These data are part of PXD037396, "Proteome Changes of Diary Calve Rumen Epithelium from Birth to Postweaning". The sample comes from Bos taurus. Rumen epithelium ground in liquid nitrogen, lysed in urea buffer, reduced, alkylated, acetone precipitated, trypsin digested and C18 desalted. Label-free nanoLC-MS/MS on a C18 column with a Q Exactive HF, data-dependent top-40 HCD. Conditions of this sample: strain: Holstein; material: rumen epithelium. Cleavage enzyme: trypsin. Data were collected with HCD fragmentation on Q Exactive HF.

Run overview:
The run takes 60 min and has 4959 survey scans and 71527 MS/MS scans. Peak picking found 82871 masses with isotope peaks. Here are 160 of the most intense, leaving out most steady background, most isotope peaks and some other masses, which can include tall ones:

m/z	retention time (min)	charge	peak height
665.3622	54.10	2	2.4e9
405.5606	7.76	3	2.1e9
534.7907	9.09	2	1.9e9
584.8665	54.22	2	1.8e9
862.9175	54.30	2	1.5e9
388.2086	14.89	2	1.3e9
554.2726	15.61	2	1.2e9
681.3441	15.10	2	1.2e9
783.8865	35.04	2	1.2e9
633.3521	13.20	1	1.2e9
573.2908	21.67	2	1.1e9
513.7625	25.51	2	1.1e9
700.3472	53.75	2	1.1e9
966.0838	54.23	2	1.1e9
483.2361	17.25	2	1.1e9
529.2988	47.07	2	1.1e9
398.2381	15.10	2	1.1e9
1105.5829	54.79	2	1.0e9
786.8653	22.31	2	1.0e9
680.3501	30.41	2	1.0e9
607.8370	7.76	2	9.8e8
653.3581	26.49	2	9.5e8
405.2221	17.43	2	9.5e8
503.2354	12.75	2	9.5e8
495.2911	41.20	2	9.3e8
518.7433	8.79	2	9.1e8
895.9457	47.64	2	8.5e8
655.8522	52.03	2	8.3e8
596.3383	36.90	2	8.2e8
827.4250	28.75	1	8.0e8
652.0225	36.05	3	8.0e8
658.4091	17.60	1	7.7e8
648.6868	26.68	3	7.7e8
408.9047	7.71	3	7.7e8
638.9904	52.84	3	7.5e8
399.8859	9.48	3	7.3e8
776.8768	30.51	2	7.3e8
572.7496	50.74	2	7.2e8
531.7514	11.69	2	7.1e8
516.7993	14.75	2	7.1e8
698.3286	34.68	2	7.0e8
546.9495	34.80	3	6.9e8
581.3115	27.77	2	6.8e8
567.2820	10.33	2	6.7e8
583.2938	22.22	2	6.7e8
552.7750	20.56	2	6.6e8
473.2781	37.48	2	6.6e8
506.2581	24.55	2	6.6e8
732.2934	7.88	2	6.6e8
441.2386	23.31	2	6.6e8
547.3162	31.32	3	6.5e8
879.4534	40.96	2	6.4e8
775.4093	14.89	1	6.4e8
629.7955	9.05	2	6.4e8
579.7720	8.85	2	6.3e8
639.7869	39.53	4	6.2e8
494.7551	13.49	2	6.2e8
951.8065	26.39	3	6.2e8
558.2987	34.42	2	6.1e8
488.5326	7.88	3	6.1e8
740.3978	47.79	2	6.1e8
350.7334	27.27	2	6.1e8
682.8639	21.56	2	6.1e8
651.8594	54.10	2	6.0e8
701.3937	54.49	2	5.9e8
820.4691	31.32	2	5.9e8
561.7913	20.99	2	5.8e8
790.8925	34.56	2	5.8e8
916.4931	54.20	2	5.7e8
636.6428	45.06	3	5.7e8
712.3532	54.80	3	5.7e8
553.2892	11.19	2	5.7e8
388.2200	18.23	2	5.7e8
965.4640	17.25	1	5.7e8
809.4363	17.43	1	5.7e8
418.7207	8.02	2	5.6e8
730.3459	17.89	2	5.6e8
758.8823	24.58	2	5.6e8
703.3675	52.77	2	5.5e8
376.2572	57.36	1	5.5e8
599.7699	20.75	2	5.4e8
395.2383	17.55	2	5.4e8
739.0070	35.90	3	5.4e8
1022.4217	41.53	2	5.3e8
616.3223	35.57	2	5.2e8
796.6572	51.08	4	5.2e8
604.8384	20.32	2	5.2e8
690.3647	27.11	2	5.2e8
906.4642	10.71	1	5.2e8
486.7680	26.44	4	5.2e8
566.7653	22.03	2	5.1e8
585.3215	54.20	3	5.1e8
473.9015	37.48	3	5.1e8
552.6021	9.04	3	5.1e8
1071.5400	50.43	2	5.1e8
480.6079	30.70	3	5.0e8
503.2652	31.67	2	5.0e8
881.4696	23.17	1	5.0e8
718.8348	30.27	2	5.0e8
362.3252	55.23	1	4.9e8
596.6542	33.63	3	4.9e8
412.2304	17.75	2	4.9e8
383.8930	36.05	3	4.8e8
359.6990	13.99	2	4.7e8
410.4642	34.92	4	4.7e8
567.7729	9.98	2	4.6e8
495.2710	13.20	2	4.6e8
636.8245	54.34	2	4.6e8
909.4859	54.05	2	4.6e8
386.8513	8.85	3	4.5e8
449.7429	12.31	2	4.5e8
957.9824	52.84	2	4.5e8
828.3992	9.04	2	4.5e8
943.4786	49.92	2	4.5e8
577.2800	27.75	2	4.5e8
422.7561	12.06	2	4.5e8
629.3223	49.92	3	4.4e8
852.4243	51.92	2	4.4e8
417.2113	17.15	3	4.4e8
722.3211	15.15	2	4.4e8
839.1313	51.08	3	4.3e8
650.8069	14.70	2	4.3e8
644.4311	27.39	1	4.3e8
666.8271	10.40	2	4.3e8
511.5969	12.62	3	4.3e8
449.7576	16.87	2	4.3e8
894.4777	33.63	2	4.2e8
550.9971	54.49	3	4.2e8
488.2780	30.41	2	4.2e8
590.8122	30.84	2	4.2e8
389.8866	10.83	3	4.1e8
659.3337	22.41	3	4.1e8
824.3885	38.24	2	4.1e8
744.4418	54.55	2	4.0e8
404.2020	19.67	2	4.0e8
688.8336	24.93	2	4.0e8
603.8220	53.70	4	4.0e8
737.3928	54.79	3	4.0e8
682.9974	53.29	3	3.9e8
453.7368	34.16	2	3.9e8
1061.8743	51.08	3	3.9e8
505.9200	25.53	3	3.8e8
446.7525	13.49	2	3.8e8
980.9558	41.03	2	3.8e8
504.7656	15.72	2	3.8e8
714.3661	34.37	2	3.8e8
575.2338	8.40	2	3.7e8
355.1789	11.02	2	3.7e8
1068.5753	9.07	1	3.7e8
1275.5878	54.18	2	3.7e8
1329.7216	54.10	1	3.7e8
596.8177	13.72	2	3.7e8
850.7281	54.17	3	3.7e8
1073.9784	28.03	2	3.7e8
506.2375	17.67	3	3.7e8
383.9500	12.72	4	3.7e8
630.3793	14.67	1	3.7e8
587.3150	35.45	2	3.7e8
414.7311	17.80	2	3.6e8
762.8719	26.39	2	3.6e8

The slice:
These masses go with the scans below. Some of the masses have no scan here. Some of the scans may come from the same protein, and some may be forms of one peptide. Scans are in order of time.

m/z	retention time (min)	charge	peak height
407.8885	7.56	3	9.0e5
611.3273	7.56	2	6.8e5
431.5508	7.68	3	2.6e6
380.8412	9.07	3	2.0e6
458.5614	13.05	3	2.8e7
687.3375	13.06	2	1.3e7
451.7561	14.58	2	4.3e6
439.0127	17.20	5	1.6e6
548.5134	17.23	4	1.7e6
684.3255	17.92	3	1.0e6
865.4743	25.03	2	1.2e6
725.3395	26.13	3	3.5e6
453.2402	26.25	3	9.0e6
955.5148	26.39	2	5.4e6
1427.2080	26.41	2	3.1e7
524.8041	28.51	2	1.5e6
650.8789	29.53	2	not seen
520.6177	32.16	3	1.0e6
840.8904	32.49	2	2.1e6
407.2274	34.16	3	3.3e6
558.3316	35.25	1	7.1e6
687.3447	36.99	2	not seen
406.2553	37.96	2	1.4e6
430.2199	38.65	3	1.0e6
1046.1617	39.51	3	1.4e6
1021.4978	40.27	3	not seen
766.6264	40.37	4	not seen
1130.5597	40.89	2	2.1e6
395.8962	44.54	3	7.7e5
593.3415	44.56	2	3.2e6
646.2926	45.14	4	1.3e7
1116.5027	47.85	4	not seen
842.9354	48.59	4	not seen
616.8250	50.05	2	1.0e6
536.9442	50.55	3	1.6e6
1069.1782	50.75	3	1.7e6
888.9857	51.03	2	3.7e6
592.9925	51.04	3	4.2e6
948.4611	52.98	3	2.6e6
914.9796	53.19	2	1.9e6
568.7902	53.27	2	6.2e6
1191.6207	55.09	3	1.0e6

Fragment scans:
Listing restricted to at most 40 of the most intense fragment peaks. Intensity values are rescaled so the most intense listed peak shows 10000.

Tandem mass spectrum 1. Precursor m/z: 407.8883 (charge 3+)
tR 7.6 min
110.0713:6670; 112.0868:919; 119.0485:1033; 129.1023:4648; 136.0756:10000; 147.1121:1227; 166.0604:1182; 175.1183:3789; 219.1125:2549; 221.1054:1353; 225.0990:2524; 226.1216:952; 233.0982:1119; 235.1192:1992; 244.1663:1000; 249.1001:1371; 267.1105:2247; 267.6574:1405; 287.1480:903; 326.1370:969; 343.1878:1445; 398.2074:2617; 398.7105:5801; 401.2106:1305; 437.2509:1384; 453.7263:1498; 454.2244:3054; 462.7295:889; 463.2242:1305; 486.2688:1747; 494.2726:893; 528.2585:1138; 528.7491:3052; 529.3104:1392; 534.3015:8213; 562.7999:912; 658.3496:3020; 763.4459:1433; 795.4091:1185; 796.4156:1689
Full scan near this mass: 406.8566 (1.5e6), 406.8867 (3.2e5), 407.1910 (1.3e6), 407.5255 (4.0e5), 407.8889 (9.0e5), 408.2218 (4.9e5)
Proposed sequence: PHSHTKPYVR
Confidence: 99%
Source protein: Large ribosomal subunit protein eL18 (RPL18, Q5E973)
Assignments: 175.12: y1, 437.25: y3, 534.30: y4, 267.66: y4(2+), 763.45: y6, 494.27: y8(2+), 562.80: y9(2+), 235.12: b2, 221.11: b4-18(2+), 225.10: int(HS), 110.07: Imm-H, 112.09: Imm-R-17, 136.08: Imm-Y

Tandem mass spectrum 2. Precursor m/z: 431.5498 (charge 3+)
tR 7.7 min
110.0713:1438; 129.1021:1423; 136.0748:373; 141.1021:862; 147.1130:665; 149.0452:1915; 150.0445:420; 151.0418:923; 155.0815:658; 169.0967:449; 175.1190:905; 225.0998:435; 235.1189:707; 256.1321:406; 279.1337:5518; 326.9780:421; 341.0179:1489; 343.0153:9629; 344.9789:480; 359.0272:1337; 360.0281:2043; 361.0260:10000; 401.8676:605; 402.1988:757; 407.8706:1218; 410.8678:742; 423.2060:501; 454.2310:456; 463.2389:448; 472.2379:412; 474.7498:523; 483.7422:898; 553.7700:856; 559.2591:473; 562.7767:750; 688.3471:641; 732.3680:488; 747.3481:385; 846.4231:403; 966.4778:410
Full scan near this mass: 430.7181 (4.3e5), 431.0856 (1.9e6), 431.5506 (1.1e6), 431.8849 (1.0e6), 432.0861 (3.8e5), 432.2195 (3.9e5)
Proposed sequence: APGTPHSHTKPY
Confidence: 70%
Source protein: Large ribosomal subunit protein eL18 (RPL18, Q5E973), if the peptide is right
Assignments: 279.13: y2, 732.37: y6, 966.48: y8, 483.74: y8(2+), 562.78: y10(2+), 407.87: y11(3+), 169.10: b2, 553.77: y10-18(2+), 141.10: a2, 688.35: int(PHSHTK), 110.07: Imm-H, 136.07: Imm-Y

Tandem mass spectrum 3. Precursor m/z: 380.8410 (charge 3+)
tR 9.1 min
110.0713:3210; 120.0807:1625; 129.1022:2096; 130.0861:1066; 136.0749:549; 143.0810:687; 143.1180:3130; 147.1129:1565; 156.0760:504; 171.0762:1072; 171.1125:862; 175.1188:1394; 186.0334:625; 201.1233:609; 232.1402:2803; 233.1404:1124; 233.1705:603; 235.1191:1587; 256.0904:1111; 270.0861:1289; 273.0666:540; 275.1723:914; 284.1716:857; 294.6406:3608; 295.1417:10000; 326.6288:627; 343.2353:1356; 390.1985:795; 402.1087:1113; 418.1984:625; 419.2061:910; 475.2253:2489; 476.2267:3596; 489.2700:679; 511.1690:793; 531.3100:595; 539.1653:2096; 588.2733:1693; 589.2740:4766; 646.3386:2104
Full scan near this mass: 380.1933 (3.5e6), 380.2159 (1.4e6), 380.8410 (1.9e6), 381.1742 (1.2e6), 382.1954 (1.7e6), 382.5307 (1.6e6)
Proposed sequence: ESM[+15.9949]HLHDGAK
Confidence: 90%
Source protein: Apolipoprotein L3-like (LOC515697, F6QSG5)
Assignments: 147.11: y1, 275.17: y3, 390.20: y4, 129.10: y1-18, 130.09: y1-17, 201.12: y2-17, 110.07: Imm-H

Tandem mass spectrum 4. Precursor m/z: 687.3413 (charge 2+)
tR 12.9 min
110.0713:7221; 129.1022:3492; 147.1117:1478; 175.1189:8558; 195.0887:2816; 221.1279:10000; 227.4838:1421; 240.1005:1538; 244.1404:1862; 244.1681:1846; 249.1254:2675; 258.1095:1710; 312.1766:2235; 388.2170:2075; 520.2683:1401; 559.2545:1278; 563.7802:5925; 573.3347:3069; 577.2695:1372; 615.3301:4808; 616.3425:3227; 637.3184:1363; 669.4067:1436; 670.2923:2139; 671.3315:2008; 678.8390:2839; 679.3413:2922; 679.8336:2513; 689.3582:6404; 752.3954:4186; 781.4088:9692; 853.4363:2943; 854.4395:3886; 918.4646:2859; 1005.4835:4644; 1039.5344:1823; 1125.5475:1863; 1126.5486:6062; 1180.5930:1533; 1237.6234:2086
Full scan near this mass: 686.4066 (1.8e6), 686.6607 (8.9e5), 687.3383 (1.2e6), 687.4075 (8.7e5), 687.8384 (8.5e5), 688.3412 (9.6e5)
Proposed sequence: TFSGQTHGFVHR
Confidence: 99%
Source protein: Carboxymethylenebutenolidase homolog (CMBL, F1N2I5)
Assignments: 175.12: y1, 312.18: y2, 615.33: y5, 752.40: y6, 853.44: y7, 1125.55: y10, 249.13: b2, 221.13: a2, 678.84: p-17(2+), 110.07: Imm-H, 679.34: p-17(2+) iso1

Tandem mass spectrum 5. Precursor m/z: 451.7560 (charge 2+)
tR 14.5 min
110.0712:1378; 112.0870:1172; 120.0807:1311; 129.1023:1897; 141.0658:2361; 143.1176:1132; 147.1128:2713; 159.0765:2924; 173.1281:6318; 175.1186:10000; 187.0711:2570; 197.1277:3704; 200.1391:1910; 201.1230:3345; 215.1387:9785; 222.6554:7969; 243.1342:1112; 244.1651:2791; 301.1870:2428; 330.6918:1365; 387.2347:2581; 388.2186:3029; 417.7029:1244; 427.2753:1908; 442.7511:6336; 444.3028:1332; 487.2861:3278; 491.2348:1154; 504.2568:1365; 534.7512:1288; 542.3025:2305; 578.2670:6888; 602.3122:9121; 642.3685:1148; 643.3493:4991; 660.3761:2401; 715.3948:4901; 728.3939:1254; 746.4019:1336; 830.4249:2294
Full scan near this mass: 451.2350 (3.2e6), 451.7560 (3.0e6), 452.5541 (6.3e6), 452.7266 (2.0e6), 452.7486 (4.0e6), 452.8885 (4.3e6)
Proposed sequence: LEDTIRR
Confidence: 60%
Assignments: 175.12: y1, 444.30: y3, 660.38: y5, 330.69: y5(2+), 243.13: b2, 728.39: b6, 427.28: y3-17, 642.37: y5-18, 643.35: y5-17, 215.14: a2, 442.75: p-18(2+), 112.09: Imm-R-17

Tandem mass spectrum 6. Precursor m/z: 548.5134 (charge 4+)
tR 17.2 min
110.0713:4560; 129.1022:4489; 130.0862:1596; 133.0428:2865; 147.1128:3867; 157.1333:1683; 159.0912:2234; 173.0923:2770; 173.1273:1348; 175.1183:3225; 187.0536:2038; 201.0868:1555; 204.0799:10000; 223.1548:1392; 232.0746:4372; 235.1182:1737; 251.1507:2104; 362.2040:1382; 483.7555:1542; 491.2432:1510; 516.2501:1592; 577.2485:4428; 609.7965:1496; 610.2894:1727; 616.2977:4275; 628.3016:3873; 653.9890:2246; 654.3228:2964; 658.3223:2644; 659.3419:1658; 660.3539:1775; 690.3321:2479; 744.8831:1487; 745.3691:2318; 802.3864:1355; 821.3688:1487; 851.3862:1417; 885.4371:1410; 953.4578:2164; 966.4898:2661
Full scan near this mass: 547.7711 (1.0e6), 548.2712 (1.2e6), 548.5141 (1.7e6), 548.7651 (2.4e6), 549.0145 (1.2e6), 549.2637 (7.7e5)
Proposed sequence: C[+57.0215]ALGWDHQEKPQLHESQK
Confidence: 99%
Source protein: Src substrate cortactin (CTTN, Q1RMR3)
Assignments: 147.11: y1, 362.20: y3, 491.24: y4, 628.30: y5, 966.49: y8, 483.76: y8(2+), 744.88: y12(2+), 802.39: y13(2+), 616.30: y15(3+), 653.99: y16(3+), 232.07: b2, 129.10: y1-18, 130.09: y1-17, 173.09: y3-17(2+), 610.29: y5-18, 133.04: a1, 204.08: a2, 223.15: int(LH-28), 251.15: int(LH), 110.07: Imm-H, 159.09: Imm-W, 654.32: y16(3+) iso1

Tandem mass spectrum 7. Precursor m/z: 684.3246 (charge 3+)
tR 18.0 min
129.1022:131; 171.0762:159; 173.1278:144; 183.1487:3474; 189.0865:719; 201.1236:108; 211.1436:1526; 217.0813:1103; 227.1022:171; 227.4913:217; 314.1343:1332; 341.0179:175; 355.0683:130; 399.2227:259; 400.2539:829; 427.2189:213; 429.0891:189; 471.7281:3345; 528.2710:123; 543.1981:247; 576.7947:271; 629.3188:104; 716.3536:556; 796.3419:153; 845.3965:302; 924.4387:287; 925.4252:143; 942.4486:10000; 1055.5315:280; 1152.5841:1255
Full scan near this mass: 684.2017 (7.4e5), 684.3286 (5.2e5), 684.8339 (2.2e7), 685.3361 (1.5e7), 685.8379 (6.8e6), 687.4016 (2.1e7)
Proposed sequence: not identified
Part of the spectrum fits: SEPIPESNDGPVK [z=2] - 217.08: b2, 314.13: b3, 400.25: y4, 427.22: b4, 716.35: y7, 845.40: y8, 942.45: y9, 1055.53: y10, 1152.58: y11

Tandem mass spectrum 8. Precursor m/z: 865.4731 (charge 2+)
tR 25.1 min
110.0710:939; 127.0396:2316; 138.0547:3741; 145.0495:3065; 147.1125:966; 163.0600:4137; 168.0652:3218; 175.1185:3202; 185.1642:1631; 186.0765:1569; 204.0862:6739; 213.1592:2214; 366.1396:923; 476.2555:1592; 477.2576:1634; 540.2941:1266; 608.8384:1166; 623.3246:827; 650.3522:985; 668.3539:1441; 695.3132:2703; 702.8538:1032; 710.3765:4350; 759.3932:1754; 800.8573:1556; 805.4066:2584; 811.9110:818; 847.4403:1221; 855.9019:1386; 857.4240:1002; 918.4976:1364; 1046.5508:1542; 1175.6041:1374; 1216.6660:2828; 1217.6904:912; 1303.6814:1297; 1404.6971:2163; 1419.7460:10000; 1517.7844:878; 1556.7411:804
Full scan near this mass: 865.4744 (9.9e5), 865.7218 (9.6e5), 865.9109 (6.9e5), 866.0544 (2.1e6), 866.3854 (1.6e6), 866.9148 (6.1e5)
Proposed sequence: LVLTQEQLHQLHDR
Confidence: 99%
Source protein: Dynactin subunit 1 (DCTN1, A5PKJ3)
Assignments: 175.12: y1, 540.29: y4, 668.35: y5, 805.41: y6, 918.50: y7, 1046.55: y8, 1175.60: y9, 1404.70: y11, 702.85: y11(2+), 1517.78: y12, 759.39: y12(2+), 213.16: b2, 185.16: a2, 110.07: Imm-H

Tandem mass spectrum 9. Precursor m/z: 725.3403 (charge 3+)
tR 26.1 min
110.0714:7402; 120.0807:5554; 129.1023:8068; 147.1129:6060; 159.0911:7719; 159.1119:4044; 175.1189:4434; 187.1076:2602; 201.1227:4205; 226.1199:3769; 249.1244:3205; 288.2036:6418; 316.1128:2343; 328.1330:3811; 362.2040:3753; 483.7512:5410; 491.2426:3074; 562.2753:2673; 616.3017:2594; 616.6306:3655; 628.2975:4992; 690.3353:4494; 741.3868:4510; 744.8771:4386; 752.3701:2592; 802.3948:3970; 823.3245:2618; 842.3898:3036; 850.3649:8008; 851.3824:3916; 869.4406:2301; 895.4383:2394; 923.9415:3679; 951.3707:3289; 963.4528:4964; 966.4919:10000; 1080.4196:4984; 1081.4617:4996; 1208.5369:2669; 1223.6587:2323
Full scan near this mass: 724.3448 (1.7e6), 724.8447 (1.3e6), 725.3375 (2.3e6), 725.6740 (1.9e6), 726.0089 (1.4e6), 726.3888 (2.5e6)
Compared with scan 6, the neutral mass is about 17.03 Da lighter. The peaks in common include that scan's y3, y4, y5, y8, y8(2+), y12(2+), y13(2+) and y15(3+).
Proposed sequence: C[+39.9949]ALGWDHQEKPQLHESQK
Confidence: 70%
Source protein: Src substrate cortactin (CTTN, Q1RMR3), if the peptide is right
Assignments: 147.11: y1, 362.20: y3, 491.24: y4, 628.30: y5, 741.39: y6, 869.44: y7, 966.49: y8, 483.75: y8(2+), 1223.66: y10, 744.88: y12(2+), 802.39: y13(2+), 895.44: y14(2+), 923.94: y15(2+), 616.30: y15(3+), 328.13: b3, 823.32: b7, 951.37: b8, 1080.42: b9, 1208.54: b10, 842.39: b14(2+), 129.10: y1-18, 226.12: int(PQ), 110.07: Imm-H, 159.09: Imm-W, 616.63: y15(3+) iso1

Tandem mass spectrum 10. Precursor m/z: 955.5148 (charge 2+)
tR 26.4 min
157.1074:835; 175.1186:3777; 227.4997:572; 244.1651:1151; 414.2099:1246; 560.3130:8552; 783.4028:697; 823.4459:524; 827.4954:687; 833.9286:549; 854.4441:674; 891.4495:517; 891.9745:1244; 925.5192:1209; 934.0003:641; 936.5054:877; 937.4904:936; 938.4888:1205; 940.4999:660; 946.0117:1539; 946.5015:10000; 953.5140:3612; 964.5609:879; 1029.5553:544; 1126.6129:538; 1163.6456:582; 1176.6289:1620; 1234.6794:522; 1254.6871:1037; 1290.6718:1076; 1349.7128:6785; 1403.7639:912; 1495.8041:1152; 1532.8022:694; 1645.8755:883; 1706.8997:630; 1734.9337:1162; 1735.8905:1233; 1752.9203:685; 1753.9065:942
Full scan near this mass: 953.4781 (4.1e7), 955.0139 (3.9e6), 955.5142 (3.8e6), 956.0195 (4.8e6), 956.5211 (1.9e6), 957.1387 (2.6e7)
Proposed sequence: RQEQIQAVPLADSQAVR picked at isotope +1
Confidence: 90%
Source protein: Plectin (PLEC, A0A3Q1NIP5)
Assignments: 175.12: y1, 560.31: y5, 1126.61: y11, 1254.69: y12, 1495.80: y14, 1752.92: y16, 414.21: b3, 783.40: b6, 854.44: b7, 953.51: b8, 1163.65: b10, 1234.68: b11, 1349.71: b12, 1734.93: b16, 157.11: y1-18, 938.49: y9-18, 1735.89: y16-17, 936.51: b8-17, 925.52: a8, 946.01: p-18(2+), 946.50: p-17(2+)

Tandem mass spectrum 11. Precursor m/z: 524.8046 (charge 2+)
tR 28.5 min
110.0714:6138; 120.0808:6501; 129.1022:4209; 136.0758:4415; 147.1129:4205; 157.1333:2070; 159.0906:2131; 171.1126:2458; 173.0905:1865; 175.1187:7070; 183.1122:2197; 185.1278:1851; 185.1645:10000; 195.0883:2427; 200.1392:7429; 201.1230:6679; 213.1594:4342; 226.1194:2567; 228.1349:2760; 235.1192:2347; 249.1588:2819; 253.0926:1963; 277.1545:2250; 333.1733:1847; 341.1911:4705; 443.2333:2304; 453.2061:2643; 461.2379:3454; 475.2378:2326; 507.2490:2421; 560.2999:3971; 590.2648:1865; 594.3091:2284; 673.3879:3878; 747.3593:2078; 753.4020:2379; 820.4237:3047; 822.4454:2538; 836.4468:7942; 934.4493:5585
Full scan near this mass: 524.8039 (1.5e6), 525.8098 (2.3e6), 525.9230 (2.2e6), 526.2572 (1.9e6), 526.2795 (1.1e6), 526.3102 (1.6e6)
Proposed sequence: VLYLVQGEK
Confidence: 99%
Source protein: Dynactin subunit 4 (DCTN4, A0A3Q1MH34)
Assignments: 147.11: y1, 333.17: y3, 461.24: y4, 560.30: y5, 673.39: y6, 836.45: y7, 213.16: b2, 129.10: y1-18, 443.23: y4-18, 185.16: a2, 136.08: Imm-Y

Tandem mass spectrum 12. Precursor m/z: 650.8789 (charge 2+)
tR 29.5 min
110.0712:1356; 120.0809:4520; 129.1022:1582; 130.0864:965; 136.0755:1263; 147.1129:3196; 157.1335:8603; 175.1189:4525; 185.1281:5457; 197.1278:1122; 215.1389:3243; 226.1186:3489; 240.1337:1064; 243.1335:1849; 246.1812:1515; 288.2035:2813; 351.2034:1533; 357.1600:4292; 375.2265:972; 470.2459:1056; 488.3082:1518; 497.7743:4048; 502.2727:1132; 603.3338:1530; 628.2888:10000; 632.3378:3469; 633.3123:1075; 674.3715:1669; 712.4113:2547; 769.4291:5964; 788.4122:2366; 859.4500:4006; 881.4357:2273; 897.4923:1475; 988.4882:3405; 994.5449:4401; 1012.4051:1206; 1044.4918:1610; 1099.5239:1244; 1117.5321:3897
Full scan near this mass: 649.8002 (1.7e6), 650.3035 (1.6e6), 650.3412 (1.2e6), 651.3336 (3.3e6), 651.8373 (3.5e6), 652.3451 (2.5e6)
Proposed sequence: no peptide assigned

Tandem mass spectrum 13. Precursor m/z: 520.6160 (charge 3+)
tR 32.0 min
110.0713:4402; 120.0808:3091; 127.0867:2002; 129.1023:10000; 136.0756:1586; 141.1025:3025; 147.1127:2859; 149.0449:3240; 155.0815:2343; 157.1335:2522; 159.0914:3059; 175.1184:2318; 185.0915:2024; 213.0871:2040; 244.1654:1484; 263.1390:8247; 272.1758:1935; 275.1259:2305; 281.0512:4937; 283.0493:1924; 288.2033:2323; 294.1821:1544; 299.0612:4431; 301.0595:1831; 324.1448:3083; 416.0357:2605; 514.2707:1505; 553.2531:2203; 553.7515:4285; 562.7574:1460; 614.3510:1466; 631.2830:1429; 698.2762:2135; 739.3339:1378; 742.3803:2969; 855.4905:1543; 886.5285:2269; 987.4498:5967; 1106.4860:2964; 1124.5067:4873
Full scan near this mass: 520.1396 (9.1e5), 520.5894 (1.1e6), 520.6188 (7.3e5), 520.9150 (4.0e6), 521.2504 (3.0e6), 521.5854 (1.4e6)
Proposed sequence: KLEQFPGGSIDLQK
Confidence: 60%
Source protein: Ethylmalonyl-CoA decarboxylase (ECHDC1, Q2HJD5), if the peptide is right
Assignments: 147.11: y1, 129.10: y1-18, 120.08: Imm-F

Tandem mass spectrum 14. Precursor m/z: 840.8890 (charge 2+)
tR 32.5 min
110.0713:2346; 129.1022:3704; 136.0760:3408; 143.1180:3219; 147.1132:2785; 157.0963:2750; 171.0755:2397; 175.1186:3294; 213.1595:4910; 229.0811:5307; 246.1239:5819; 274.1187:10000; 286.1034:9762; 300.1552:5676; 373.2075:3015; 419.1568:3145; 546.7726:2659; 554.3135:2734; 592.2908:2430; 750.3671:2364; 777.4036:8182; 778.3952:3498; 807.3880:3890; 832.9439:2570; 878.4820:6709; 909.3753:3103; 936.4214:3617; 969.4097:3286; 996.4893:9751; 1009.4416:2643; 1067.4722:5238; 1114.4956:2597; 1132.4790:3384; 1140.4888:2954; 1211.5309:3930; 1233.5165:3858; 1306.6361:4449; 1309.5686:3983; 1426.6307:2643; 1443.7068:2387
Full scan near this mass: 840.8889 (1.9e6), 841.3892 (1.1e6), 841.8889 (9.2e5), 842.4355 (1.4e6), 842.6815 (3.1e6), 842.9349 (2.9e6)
Proposed sequence: GVVSQAMVMC[+57.0215]ASSPEK
Confidence: 90%
Source protein: Aminoacyl tRNA synthetase complex interacting multifunctional protein 1 (AIMP1, Q3ZBX5)
Assignments: 147.11: y1, 373.21: y3, 909.38: y8, 157.10: b2, 129.10: a2

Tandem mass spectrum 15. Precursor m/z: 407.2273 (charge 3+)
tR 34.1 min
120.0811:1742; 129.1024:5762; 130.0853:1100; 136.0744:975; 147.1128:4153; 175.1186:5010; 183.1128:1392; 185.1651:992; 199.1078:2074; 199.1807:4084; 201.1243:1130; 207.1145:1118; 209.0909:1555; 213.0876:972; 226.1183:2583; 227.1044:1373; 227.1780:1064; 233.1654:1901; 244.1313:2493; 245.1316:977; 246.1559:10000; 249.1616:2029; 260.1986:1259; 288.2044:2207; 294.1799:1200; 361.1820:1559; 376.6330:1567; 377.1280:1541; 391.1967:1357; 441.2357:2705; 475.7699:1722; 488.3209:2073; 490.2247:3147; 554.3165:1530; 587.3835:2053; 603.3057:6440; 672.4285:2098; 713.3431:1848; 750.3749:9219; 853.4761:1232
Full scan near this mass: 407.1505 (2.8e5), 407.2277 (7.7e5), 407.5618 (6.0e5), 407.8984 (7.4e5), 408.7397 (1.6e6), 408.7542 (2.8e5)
Proposed sequence: LLDKFIEDAR
Confidence: 99%
Source protein: Serpin A3-4 (SERPINA3-4, A2I7N0) (or a close relative)
Assignments: 175.12: y1, 246.16: y2, 361.18: y3, 490.22: y4, 603.31: y5, 750.37: y6, 227.18: b2, 199.18: a2, 391.20: int(DKF), 120.08: Imm-F

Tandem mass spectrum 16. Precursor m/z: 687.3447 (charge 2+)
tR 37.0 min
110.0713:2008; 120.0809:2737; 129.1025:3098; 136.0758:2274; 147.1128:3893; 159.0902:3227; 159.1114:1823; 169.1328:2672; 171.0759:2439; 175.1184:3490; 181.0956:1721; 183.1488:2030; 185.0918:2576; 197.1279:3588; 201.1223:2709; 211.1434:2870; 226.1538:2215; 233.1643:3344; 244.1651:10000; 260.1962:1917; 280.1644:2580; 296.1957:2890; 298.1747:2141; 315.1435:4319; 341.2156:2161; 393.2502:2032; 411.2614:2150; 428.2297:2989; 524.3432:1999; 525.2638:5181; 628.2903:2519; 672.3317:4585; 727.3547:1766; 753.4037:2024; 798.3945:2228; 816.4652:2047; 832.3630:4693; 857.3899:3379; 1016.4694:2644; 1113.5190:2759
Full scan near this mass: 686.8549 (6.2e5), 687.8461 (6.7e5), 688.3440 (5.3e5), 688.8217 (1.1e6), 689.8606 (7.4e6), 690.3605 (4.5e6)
Proposed sequence: FLPSMAVGYSSSK
Confidence: 99%
Source protein: Spermidine synthase (SRM, E1BM12)
Assignments: 147.11: y1, 628.29: y6, 727.35: y7, 798.39: y8, 1016.47: y10, 1113.52: y11, 129.10: y1-18, 233.16: a2, 280.16: int(LPS-18), 298.17: int(LPS), 120.08: Imm-F, 136.08: Imm-Y

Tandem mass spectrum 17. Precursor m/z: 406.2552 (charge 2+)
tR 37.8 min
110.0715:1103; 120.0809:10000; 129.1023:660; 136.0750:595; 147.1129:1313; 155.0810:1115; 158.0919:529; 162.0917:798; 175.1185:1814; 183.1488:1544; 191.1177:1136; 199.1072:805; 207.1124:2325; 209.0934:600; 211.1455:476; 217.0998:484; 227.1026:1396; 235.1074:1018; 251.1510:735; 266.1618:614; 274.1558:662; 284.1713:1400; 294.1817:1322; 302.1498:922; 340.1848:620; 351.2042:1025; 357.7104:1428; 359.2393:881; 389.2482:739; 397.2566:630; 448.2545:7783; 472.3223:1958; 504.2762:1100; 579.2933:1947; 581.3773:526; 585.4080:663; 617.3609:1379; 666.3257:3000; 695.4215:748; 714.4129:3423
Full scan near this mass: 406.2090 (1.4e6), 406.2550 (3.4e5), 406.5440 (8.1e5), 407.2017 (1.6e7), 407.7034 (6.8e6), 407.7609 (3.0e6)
Proposed sequence: EPILALR
Confidence: 90%
Source protein: Serine/threonine-protein kinase ATR (ATR, F1MLY7)
Assignments: 175.12: y1, 359.24: y3, 472.32: y4, 585.41: y5, 227.10: b2, 340.18: b3, 158.09: y1-17, 209.09: b2-18, 199.11: a2
Looks chimeric with: FSMPGFK [z=2] - 147.11: y1, 235.11: b2, 294.18: y2, 351.20: y3, 448.25: y4, 579.29: y5, 666.33: y6

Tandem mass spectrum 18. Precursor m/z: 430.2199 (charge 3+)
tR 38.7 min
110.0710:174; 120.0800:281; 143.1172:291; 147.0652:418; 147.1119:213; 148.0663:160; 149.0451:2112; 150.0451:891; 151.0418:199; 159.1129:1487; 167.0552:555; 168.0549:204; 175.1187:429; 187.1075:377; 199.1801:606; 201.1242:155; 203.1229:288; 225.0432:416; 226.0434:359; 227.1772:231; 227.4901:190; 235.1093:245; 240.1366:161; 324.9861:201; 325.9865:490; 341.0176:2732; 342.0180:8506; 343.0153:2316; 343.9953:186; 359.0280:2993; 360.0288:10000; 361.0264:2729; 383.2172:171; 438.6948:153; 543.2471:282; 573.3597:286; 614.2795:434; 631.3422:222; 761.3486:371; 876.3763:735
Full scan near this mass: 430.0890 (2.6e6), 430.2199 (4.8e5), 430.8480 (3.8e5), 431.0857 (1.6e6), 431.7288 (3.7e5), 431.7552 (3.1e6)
Proposed sequence: SVLLDFAC[+57.0215]AHR
Confidence: 90%
Source protein: Leucyl-cystinyl aminopeptidase (LNPEP, A0A3Q1MG97)
Assignments: 175.12: y1, 383.22: y3, 543.25: y4, 614.28: y5, 761.35: y6, 876.38: y7, 438.69: y7(2+), 187.11: b2, 159.11: a2, 110.07: Imm-H, 120.08: Imm-F

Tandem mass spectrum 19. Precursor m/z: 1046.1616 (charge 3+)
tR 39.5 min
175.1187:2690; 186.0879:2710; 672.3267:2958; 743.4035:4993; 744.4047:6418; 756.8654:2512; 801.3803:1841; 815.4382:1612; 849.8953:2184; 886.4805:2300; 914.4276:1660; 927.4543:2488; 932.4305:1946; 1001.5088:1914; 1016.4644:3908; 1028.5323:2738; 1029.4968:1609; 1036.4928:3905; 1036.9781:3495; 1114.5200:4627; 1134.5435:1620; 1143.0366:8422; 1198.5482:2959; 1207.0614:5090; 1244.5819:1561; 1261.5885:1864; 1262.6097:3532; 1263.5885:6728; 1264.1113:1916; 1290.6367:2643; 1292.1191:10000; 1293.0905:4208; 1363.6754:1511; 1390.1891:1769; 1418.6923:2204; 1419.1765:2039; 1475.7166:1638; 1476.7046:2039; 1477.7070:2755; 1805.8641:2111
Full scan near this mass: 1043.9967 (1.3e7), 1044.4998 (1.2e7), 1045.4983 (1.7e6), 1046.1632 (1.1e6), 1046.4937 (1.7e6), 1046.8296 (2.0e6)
Proposed sequence: unidentified

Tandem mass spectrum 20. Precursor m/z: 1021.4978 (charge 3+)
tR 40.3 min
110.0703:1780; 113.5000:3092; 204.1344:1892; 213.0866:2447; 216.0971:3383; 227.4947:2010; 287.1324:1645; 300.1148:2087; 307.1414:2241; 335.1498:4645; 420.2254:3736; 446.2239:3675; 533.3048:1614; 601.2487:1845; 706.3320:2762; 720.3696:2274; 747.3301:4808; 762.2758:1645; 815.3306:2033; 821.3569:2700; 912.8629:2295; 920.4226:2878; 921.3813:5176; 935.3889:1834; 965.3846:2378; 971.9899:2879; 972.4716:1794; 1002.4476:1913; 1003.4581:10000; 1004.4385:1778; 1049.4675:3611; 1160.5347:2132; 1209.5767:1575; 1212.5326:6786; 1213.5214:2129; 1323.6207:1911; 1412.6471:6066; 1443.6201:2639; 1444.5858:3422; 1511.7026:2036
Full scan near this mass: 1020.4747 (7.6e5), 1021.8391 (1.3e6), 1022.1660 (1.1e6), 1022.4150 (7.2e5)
Proposed sequence: NTALETLHQNSITQVSIYEVDKQDC[+57.0215]R
Confidence: 90%
Source protein: Actin-related protein 2/3 complex subunit 1A (ARPC1A, Q1JP79)
Assignments: 335.15: y2, 706.33: y5, 821.36: y6, 920.42: y7, 1049.47: y8, 1212.53: y9, 1412.65: y11, 1511.70: y12, 1160.53: y19(2+), 216.10: b2, 287.13: b3, 1209.58: b11, 1323.62: y22-17(2+), 110.07: Imm-H

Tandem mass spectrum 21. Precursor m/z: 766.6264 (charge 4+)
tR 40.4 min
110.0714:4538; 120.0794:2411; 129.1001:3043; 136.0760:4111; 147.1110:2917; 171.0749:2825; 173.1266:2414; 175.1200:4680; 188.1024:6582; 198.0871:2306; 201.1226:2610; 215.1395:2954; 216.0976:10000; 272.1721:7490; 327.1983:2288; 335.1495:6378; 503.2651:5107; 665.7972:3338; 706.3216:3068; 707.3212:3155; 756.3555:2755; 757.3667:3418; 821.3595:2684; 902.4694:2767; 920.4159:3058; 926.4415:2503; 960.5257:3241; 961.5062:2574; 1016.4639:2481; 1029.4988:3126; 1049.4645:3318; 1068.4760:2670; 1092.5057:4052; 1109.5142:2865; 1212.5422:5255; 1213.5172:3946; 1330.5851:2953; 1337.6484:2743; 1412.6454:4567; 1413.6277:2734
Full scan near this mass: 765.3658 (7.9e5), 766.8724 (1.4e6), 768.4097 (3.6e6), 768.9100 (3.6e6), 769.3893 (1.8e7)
Proposed sequence: NTALETLHQNSITQVSIYEVDKQDC[+57.0215]R picked at isotope +1
Confidence: 65%
Also possible: NTALETLHQN[+0.9840]SITQVSIYEVDKQDC[+57.0215]R (15%)
Deamidation and a 13C precursor both add about 1 Da.
Source protein: Actin-related protein 2/3 complex subunit 1A (ARPC1A, Q1JP79), if the peptide is right
Assignments for the leading candidate: 175.12: y1, 335.15: y2, 706.32: y5, 821.36: y6, 920.42: y7, 1049.46: y8, 1212.54: y9, 1412.65: y11, 756.36: y12(2+), 216.10: b2, 198.09: b2-18, 188.10: a2, 173.13: int(SI-28), 201.12: int(SI), 215.14: int(TL), 110.07: Imm-H, 136.08: Imm-Y, 707.32: y5 iso1

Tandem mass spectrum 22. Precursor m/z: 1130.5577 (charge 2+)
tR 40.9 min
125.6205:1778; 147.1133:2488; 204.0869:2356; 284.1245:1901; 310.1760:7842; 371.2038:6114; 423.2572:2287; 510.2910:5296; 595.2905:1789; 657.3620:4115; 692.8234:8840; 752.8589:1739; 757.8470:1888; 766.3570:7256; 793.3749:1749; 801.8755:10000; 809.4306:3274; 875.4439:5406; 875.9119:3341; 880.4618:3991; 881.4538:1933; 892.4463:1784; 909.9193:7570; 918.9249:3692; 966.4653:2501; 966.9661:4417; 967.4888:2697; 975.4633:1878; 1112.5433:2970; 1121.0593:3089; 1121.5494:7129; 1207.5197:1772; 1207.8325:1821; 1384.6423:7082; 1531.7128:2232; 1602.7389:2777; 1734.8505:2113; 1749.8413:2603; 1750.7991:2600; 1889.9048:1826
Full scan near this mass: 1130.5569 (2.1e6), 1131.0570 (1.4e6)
Proposed sequence: RVDSHTLASSNTDFAFSLYK picked at isotope +1
Confidence: 99%
Source protein: Serpin A3-5 (SERPINA3-5, A2I7N1)
Assignments: 147.11: y1, 310.18: y2, 423.26: y3, 510.29: y4, 657.36: y5, 371.20: b3, 595.29: b5, 809.43: b7, 880.46: b8, 967.49: b9, 1384.64: b13, 692.82: b13(2+), 1531.71: b14, 766.36: b14(2+), 1602.74: b15, 801.88: b15(2+), 1749.84: b16, 918.92: b17(2+), 975.46: b18(2+), 892.45: y16-18(2+), 757.85: b14-17(2+), 793.37: b15-17(2+), 909.92: b17-18(2+), 966.47: b18-18(2+), 966.97: b18-17(2+), 1121.06: p-18(2+), 1121.55: p-17(2+)

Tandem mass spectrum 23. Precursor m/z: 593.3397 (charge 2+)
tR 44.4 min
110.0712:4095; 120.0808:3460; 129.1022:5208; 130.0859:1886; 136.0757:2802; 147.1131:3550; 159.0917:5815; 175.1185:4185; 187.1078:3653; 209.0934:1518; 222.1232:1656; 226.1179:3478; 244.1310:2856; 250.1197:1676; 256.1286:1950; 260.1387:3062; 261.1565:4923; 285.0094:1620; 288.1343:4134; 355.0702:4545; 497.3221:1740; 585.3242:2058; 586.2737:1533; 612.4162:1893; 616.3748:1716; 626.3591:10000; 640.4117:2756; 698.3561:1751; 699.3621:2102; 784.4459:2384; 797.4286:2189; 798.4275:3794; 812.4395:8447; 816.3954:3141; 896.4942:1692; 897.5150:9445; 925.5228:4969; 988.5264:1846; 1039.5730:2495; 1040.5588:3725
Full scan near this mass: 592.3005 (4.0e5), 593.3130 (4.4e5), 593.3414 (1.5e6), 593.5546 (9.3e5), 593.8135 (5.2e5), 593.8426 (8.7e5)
Proposed sequence: RNLLEWLNK
Confidence: 99%
Source protein: Carboxymethylenebutenolidase homolog (CMBL, F1N2I5)
Assignments: 147.11: y1, 261.16: y2, 497.32: b4, 626.36: b5, 812.44: b6, 925.52: b7, 1039.57: b8, 129.10: y1-18, 130.09: y1-17, 244.13: y2-17, 784.45: y6-18, 897.52: y7-18, 159.09: Imm-W

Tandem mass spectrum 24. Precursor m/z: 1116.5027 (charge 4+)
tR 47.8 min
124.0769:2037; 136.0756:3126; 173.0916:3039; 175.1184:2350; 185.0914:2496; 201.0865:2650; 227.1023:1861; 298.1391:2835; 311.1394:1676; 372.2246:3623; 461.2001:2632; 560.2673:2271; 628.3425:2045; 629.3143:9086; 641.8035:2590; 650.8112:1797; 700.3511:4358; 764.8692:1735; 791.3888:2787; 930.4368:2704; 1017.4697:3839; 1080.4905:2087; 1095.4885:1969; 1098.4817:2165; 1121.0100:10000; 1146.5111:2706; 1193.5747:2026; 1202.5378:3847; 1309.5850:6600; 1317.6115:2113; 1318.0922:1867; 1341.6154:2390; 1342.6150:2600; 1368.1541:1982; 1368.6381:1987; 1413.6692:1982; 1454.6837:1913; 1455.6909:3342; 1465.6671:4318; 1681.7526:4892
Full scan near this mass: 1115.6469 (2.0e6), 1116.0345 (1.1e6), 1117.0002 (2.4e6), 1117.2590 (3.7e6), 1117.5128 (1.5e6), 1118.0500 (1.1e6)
Proposed sequence: AEPSPSREPELGYSVETTEYPEAYVSEGVYESTEAPGHYR
Confidence: 90%
Source protein: Src substrate cortactin (CTTN, Q1RMR3)
Assignments: 175.12: y1, 629.31: y5, 700.35: y6, 930.44: y8, 1017.47: y9, 1146.51: y10, 1309.59: y11, 1465.67: y13, 1681.75: y15, 1121.01: y20(2+), 1202.54: y21(2+), 201.09: b2, 298.14: b3, 1080.49: b10, 1193.57: b11, 1413.67: b13, 791.39: b15-18(2+), 173.09: a2, 185.09: int(PS), 227.10: int(EP), 461.20: int(YPEA), 560.27: int(PELGY), 136.08: Imm-Y

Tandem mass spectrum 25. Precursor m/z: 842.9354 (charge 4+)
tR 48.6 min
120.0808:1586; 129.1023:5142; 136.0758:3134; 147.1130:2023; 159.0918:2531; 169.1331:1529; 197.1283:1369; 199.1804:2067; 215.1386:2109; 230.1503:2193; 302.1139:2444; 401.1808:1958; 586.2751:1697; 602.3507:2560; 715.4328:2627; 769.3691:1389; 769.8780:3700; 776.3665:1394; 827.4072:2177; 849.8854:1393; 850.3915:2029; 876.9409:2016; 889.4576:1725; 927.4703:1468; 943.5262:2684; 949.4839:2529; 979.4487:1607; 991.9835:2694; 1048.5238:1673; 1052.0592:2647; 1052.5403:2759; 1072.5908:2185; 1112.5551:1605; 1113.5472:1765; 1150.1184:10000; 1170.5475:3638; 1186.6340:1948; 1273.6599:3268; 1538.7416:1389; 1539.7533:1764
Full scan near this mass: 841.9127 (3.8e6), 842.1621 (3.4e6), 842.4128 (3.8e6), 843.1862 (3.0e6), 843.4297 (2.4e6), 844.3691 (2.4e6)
Proposed sequence: KTDKPRPEDKDDLDVTELSNEDLLDQLVK
Confidence: 90%
Source protein: Thymopoietin (TMPO, F1MCA8)
Assignments: 147.11: y1, 602.35: y5, 715.43: y6, 1072.59: y9, 1186.63: y10, 1273.66: y11, 230.15: b2, 827.41: b14(2+), 876.94: b15(2+), 927.47: b16(2+), 991.98: b17(2+), 1048.52: b18(2+), 129.10: y1-18

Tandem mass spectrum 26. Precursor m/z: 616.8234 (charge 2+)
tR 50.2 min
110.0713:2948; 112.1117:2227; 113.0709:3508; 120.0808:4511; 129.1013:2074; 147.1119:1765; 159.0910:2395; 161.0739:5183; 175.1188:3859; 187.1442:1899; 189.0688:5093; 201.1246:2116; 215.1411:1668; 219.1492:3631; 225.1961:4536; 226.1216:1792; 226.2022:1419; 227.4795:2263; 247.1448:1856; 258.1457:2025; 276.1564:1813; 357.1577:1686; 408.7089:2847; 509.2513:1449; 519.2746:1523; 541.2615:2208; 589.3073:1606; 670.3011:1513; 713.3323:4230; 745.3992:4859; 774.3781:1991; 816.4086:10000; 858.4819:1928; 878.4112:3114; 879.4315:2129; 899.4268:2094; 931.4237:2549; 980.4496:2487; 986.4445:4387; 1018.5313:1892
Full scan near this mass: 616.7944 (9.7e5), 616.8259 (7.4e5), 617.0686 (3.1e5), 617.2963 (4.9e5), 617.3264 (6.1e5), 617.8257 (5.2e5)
Proposed sequence: LTC[+57.0215]LGVWLDR
Confidence: 99%
Source protein: p21-activated protein kinase-interacting protein 1 (PAK1IP1, Q5EA99)
Assignments: 175.12: y1, 589.31: y4, 745.40: y6, 858.48: y7, 215.14: b2, 357.16: b3-18, 187.14: a2, 159.09: Imm-W

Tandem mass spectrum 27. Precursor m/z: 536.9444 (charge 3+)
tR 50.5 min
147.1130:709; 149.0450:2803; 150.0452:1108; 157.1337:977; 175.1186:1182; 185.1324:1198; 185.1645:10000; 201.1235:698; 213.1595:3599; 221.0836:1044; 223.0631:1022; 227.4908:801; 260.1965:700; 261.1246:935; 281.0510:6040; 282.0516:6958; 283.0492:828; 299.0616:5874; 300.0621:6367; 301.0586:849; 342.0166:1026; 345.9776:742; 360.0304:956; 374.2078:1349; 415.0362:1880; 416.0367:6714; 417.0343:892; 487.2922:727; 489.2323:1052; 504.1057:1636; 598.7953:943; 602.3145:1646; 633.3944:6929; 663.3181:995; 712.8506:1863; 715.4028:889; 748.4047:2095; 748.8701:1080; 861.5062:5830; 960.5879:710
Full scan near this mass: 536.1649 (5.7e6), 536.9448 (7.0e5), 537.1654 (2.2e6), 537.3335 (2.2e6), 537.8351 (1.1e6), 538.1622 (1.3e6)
Proposed sequence: none found

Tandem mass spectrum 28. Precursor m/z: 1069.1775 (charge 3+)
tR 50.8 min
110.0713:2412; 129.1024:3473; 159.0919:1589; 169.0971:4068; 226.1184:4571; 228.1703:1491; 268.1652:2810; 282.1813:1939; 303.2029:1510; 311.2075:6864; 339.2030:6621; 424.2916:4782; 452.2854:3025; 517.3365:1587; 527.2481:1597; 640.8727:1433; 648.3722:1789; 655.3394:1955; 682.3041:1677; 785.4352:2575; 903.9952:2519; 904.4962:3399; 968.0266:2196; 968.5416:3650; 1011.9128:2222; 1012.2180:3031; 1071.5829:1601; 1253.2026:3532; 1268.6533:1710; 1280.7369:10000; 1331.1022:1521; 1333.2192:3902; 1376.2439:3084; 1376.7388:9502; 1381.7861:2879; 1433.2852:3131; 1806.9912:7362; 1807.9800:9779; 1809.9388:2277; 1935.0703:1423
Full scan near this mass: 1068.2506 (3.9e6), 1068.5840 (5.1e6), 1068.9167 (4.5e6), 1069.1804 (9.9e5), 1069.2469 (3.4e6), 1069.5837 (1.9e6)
Proposed sequence: no peptide assigned

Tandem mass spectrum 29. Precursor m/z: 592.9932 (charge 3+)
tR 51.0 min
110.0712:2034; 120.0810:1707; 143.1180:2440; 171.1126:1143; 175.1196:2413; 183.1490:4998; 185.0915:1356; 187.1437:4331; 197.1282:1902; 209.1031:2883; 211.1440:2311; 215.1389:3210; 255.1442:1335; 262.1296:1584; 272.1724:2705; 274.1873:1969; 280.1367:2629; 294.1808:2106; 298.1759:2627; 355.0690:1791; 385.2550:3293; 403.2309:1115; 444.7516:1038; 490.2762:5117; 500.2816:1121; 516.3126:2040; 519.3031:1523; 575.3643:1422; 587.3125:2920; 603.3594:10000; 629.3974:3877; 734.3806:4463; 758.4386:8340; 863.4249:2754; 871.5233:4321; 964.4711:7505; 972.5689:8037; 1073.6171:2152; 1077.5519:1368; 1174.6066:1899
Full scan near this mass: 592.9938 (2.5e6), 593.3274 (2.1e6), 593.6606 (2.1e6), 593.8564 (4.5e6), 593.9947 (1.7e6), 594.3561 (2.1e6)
Proposed sequence: HAAPILPITEFSDIPR
Confidence: 99%
Source protein: Thymopoietin (TMPO, F1MCA8)
Assignments: 175.12: y1, 272.17: y2, 385.26: y3, 500.28: y4, 587.31: y5, 734.38: y6, 863.42: y7, 964.47: y8, 1077.55: y9, 1174.61: y10, 209.10: b2, 280.14: b3, 490.28: b5, 603.36: b6, 255.14: y2-17, 262.13: b3-18, 575.36: a6, 183.15: int(PI-28), 211.14: int(PI), 110.07: Imm-H, 120.08: Imm-F
Looks chimeric with: LTTLELLEVR [z=2] - 215.14: b2, 274.19: y2, 403.23: y3, 516.31: y4, 629.40: y5, 758.44: y6, 871.52: y7, 972.57: y8, 1073.62: y9

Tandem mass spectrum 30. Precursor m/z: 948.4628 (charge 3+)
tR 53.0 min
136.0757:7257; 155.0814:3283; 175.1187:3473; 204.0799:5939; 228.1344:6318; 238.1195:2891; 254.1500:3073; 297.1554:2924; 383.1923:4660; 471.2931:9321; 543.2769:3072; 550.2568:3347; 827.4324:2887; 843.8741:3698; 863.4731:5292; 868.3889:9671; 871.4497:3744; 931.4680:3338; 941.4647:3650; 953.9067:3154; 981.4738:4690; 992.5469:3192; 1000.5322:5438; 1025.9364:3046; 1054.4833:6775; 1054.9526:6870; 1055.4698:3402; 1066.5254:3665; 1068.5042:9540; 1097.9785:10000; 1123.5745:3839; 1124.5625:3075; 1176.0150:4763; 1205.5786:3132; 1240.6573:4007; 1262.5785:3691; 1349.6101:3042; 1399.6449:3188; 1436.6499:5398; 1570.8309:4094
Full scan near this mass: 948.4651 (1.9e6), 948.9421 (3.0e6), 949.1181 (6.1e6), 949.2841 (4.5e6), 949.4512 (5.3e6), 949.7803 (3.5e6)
Proposed sequence: C[+57.0215]APGVEVC[+57.0215]TEAVGAVETIHGQFSVAVR
Confidence: 60%
Source protein: Ly6/PLAUR domain-containing protein 3 (LYPD3, F1MHK5), if the peptide is right
Assignments: 175.12: y1, 863.47: y8, 1000.53: y9, 1570.83: y15, 204.08: a2

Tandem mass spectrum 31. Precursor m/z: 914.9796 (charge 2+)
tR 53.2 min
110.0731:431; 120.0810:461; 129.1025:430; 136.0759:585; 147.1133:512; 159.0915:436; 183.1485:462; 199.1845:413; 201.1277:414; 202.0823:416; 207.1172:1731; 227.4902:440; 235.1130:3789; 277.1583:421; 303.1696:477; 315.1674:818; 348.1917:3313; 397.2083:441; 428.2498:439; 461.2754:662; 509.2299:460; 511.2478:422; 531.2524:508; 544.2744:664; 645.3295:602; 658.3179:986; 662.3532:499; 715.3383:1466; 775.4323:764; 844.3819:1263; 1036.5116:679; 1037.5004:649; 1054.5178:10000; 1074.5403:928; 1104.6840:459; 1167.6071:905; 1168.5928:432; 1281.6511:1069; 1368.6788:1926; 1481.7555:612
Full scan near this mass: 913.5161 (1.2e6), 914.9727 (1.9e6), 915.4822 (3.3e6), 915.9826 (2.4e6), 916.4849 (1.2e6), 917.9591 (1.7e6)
Proposed sequence: AYLLSNIPIEGNFSYK
Confidence: 99%
Source protein: a variant or close relative of Prolactin-inducible protein homolog (PIP, P60986)
Assignments: 147.11: y1, 397.21: y3, 544.27: y4, 658.32: y5, 715.34: y6, 844.38: y7, 1054.52: y9, 1167.61: y10, 1281.65: y11, 1368.68: y12, 1481.76: y13, 348.19: b3, 461.28: b4, 662.35: b6, 775.43: b7, 129.10: y1-18, 1036.51: y9-18, 1037.50: y9-17, 645.33: b6-17, 202.08: int(SN), 315.17: int(LSN), 428.25: int(LLSN), 511.25: int(PIEGN), 120.08: Imm-F, 136.08: Imm-Y

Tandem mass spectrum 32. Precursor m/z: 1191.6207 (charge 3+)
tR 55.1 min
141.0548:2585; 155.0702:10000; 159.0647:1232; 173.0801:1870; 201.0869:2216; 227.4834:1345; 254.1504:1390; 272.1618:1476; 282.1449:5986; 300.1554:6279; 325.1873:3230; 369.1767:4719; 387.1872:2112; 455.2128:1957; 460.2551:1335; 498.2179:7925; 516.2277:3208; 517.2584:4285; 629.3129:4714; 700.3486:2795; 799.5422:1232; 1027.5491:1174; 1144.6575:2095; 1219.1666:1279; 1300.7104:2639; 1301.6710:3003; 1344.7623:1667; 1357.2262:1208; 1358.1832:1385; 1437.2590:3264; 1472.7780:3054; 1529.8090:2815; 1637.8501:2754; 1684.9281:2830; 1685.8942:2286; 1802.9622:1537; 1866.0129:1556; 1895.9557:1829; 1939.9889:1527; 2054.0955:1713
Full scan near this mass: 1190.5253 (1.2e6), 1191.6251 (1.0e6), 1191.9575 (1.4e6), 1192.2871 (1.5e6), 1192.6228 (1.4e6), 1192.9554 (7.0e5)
Proposed sequence: [+42.0106]-ASVSELAC[+57.0215]IYSALILHDDEVTVTEDKINALIK
Confidence: 90%
Source protein: Large ribosomal subunit protein P1 (RPLP1, Q56K14)
Assignments: 799.54: y7, 1144.66: y10, 1344.76: y12, 1802.96: y16, 1939.99: y17, 1219.17: y22(2+), 1300.71: y23(2+), 1357.23: y24(2+), 1437.26: y25(2+), 1472.78: y26(2+), 201.09: b2, 300.16: b3, 387.19: b4, 516.23: b5, 629.31: b6, 700.35: b7, 282.14: b3-18, 369.18: b4-18, 498.22: b5-18, 272.16: a3

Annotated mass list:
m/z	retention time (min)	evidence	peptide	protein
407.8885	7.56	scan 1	PHSHTKPYVR	RPL18
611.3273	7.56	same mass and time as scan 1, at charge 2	PHSHTKPYVR	RPL18
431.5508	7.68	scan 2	APGTPHSHTKPY (uncertain)	RPL18, if the peptide is right
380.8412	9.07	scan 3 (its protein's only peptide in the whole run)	ESM[+15.9949]HLHDGAK	Apolipoprotein L3-like (F6QSG5) (rests on one peptide)
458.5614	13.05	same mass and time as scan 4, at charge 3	TFSGQTHGFVHR	CMBL
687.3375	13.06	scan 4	TFSGQTHGFVHR	CMBL
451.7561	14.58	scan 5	LEDTIRR (uncertain)	-
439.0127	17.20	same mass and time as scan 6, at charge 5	C[+57.0215]ALGWDHQEKPQLHESQK	CTTN
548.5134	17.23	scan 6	C[+57.0215]ALGWDHQEKPQLHESQK	CTTN
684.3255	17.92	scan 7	no label	-
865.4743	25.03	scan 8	LVLTQEQLHQLHDR	DCTN1
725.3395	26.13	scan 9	C[+39.9949]ALGWDHQEKPQLHESQK (uncertain)	CTTN, if the peptide is right
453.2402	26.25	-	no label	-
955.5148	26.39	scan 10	RQEQIQAVPLADSQAVR picked at isotope +1	PLEC
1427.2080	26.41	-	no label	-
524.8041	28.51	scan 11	VLYLVQGEK	DCTN4
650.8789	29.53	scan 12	no label	-
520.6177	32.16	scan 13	KLEQFPGGSIDLQK (uncertain)	ECHDC1, if the peptide is right
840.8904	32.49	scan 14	GVVSQAMVMC[+57.0215]ASSPEK	AIMP1
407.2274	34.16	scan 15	LLDKFIEDAR	SERPINA3-4 (or a close relative)
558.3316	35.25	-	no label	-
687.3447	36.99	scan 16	FLPSMAVGYSSSK	SRM
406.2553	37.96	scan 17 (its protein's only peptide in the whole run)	EPILALR	ATR (rests on one peptide)
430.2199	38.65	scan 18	SVLLDFAC[+57.0215]AHR	LNPEP
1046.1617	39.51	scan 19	no label	-
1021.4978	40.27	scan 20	NTALETLHQNSITQVSIYEVDKQDC[+57.0215]R	ARPC1A
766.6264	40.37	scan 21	NTALETLHQNSITQVSIYEVDKQDC[+57.0215]R picked at isotope +1 (uncertain)	ARPC1A, if the peptide is right
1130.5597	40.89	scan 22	RVDSHTLASSNTDFAFSLYK picked at isotope +1	SERPINA3-5
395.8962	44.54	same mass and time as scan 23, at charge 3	RNLLEWLNK	CMBL
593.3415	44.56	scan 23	RNLLEWLNK	CMBL
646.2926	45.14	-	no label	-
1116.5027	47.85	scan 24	AEPSPSREPELGYSVETTEYPEAYVSEGVYESTEAPGHYR	CTTN
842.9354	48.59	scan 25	KTDKPRPEDKDDLDVTELSNEDLLDQLVK	TMPO
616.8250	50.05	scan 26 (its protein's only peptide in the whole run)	LTC[+57.0215]LGVWLDR	PAK1IP1 (rests on one peptide)
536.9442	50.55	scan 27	no label	-
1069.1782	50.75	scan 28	no label	-
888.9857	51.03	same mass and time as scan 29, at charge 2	HAAPILPITEFSDIPR	TMPO
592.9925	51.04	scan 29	HAAPILPITEFSDIPR	TMPO
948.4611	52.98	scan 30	C[+57.0215]APGVEVC[+57.0215]TEAVGAVETIHGQFSVAVR (uncertain)	LYPD3, if the peptide is right
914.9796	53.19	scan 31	AYLLSNIPIEGNFSYK	a variant or close relative of PIP
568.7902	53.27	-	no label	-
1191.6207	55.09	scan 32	[+42.0106]-ASVSELAC[+57.0215]IYSALILHDDEVTVTEDKINALIK	RPLP1

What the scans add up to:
- Scans 4 and 23: 2 peptides of Carboxymethylenebutenolidase homolog (CMBL, F1N2I5). These scans cover residues 206-217 and 235-243 of its 245 residues.
- Scans 6 and 24: 2 peptides of Src substrate cortactin (CTTN, Q1RMR3). These scans cover residues 246-263 and 429-468 of its 538 residues. Scan 9 may belong here too.
- Scans 25 and 29: 2 peptides of Thymopoietin (TMPO, F1MCA8). These scans cover residues 98-126 and 502-517 of its 652 residues.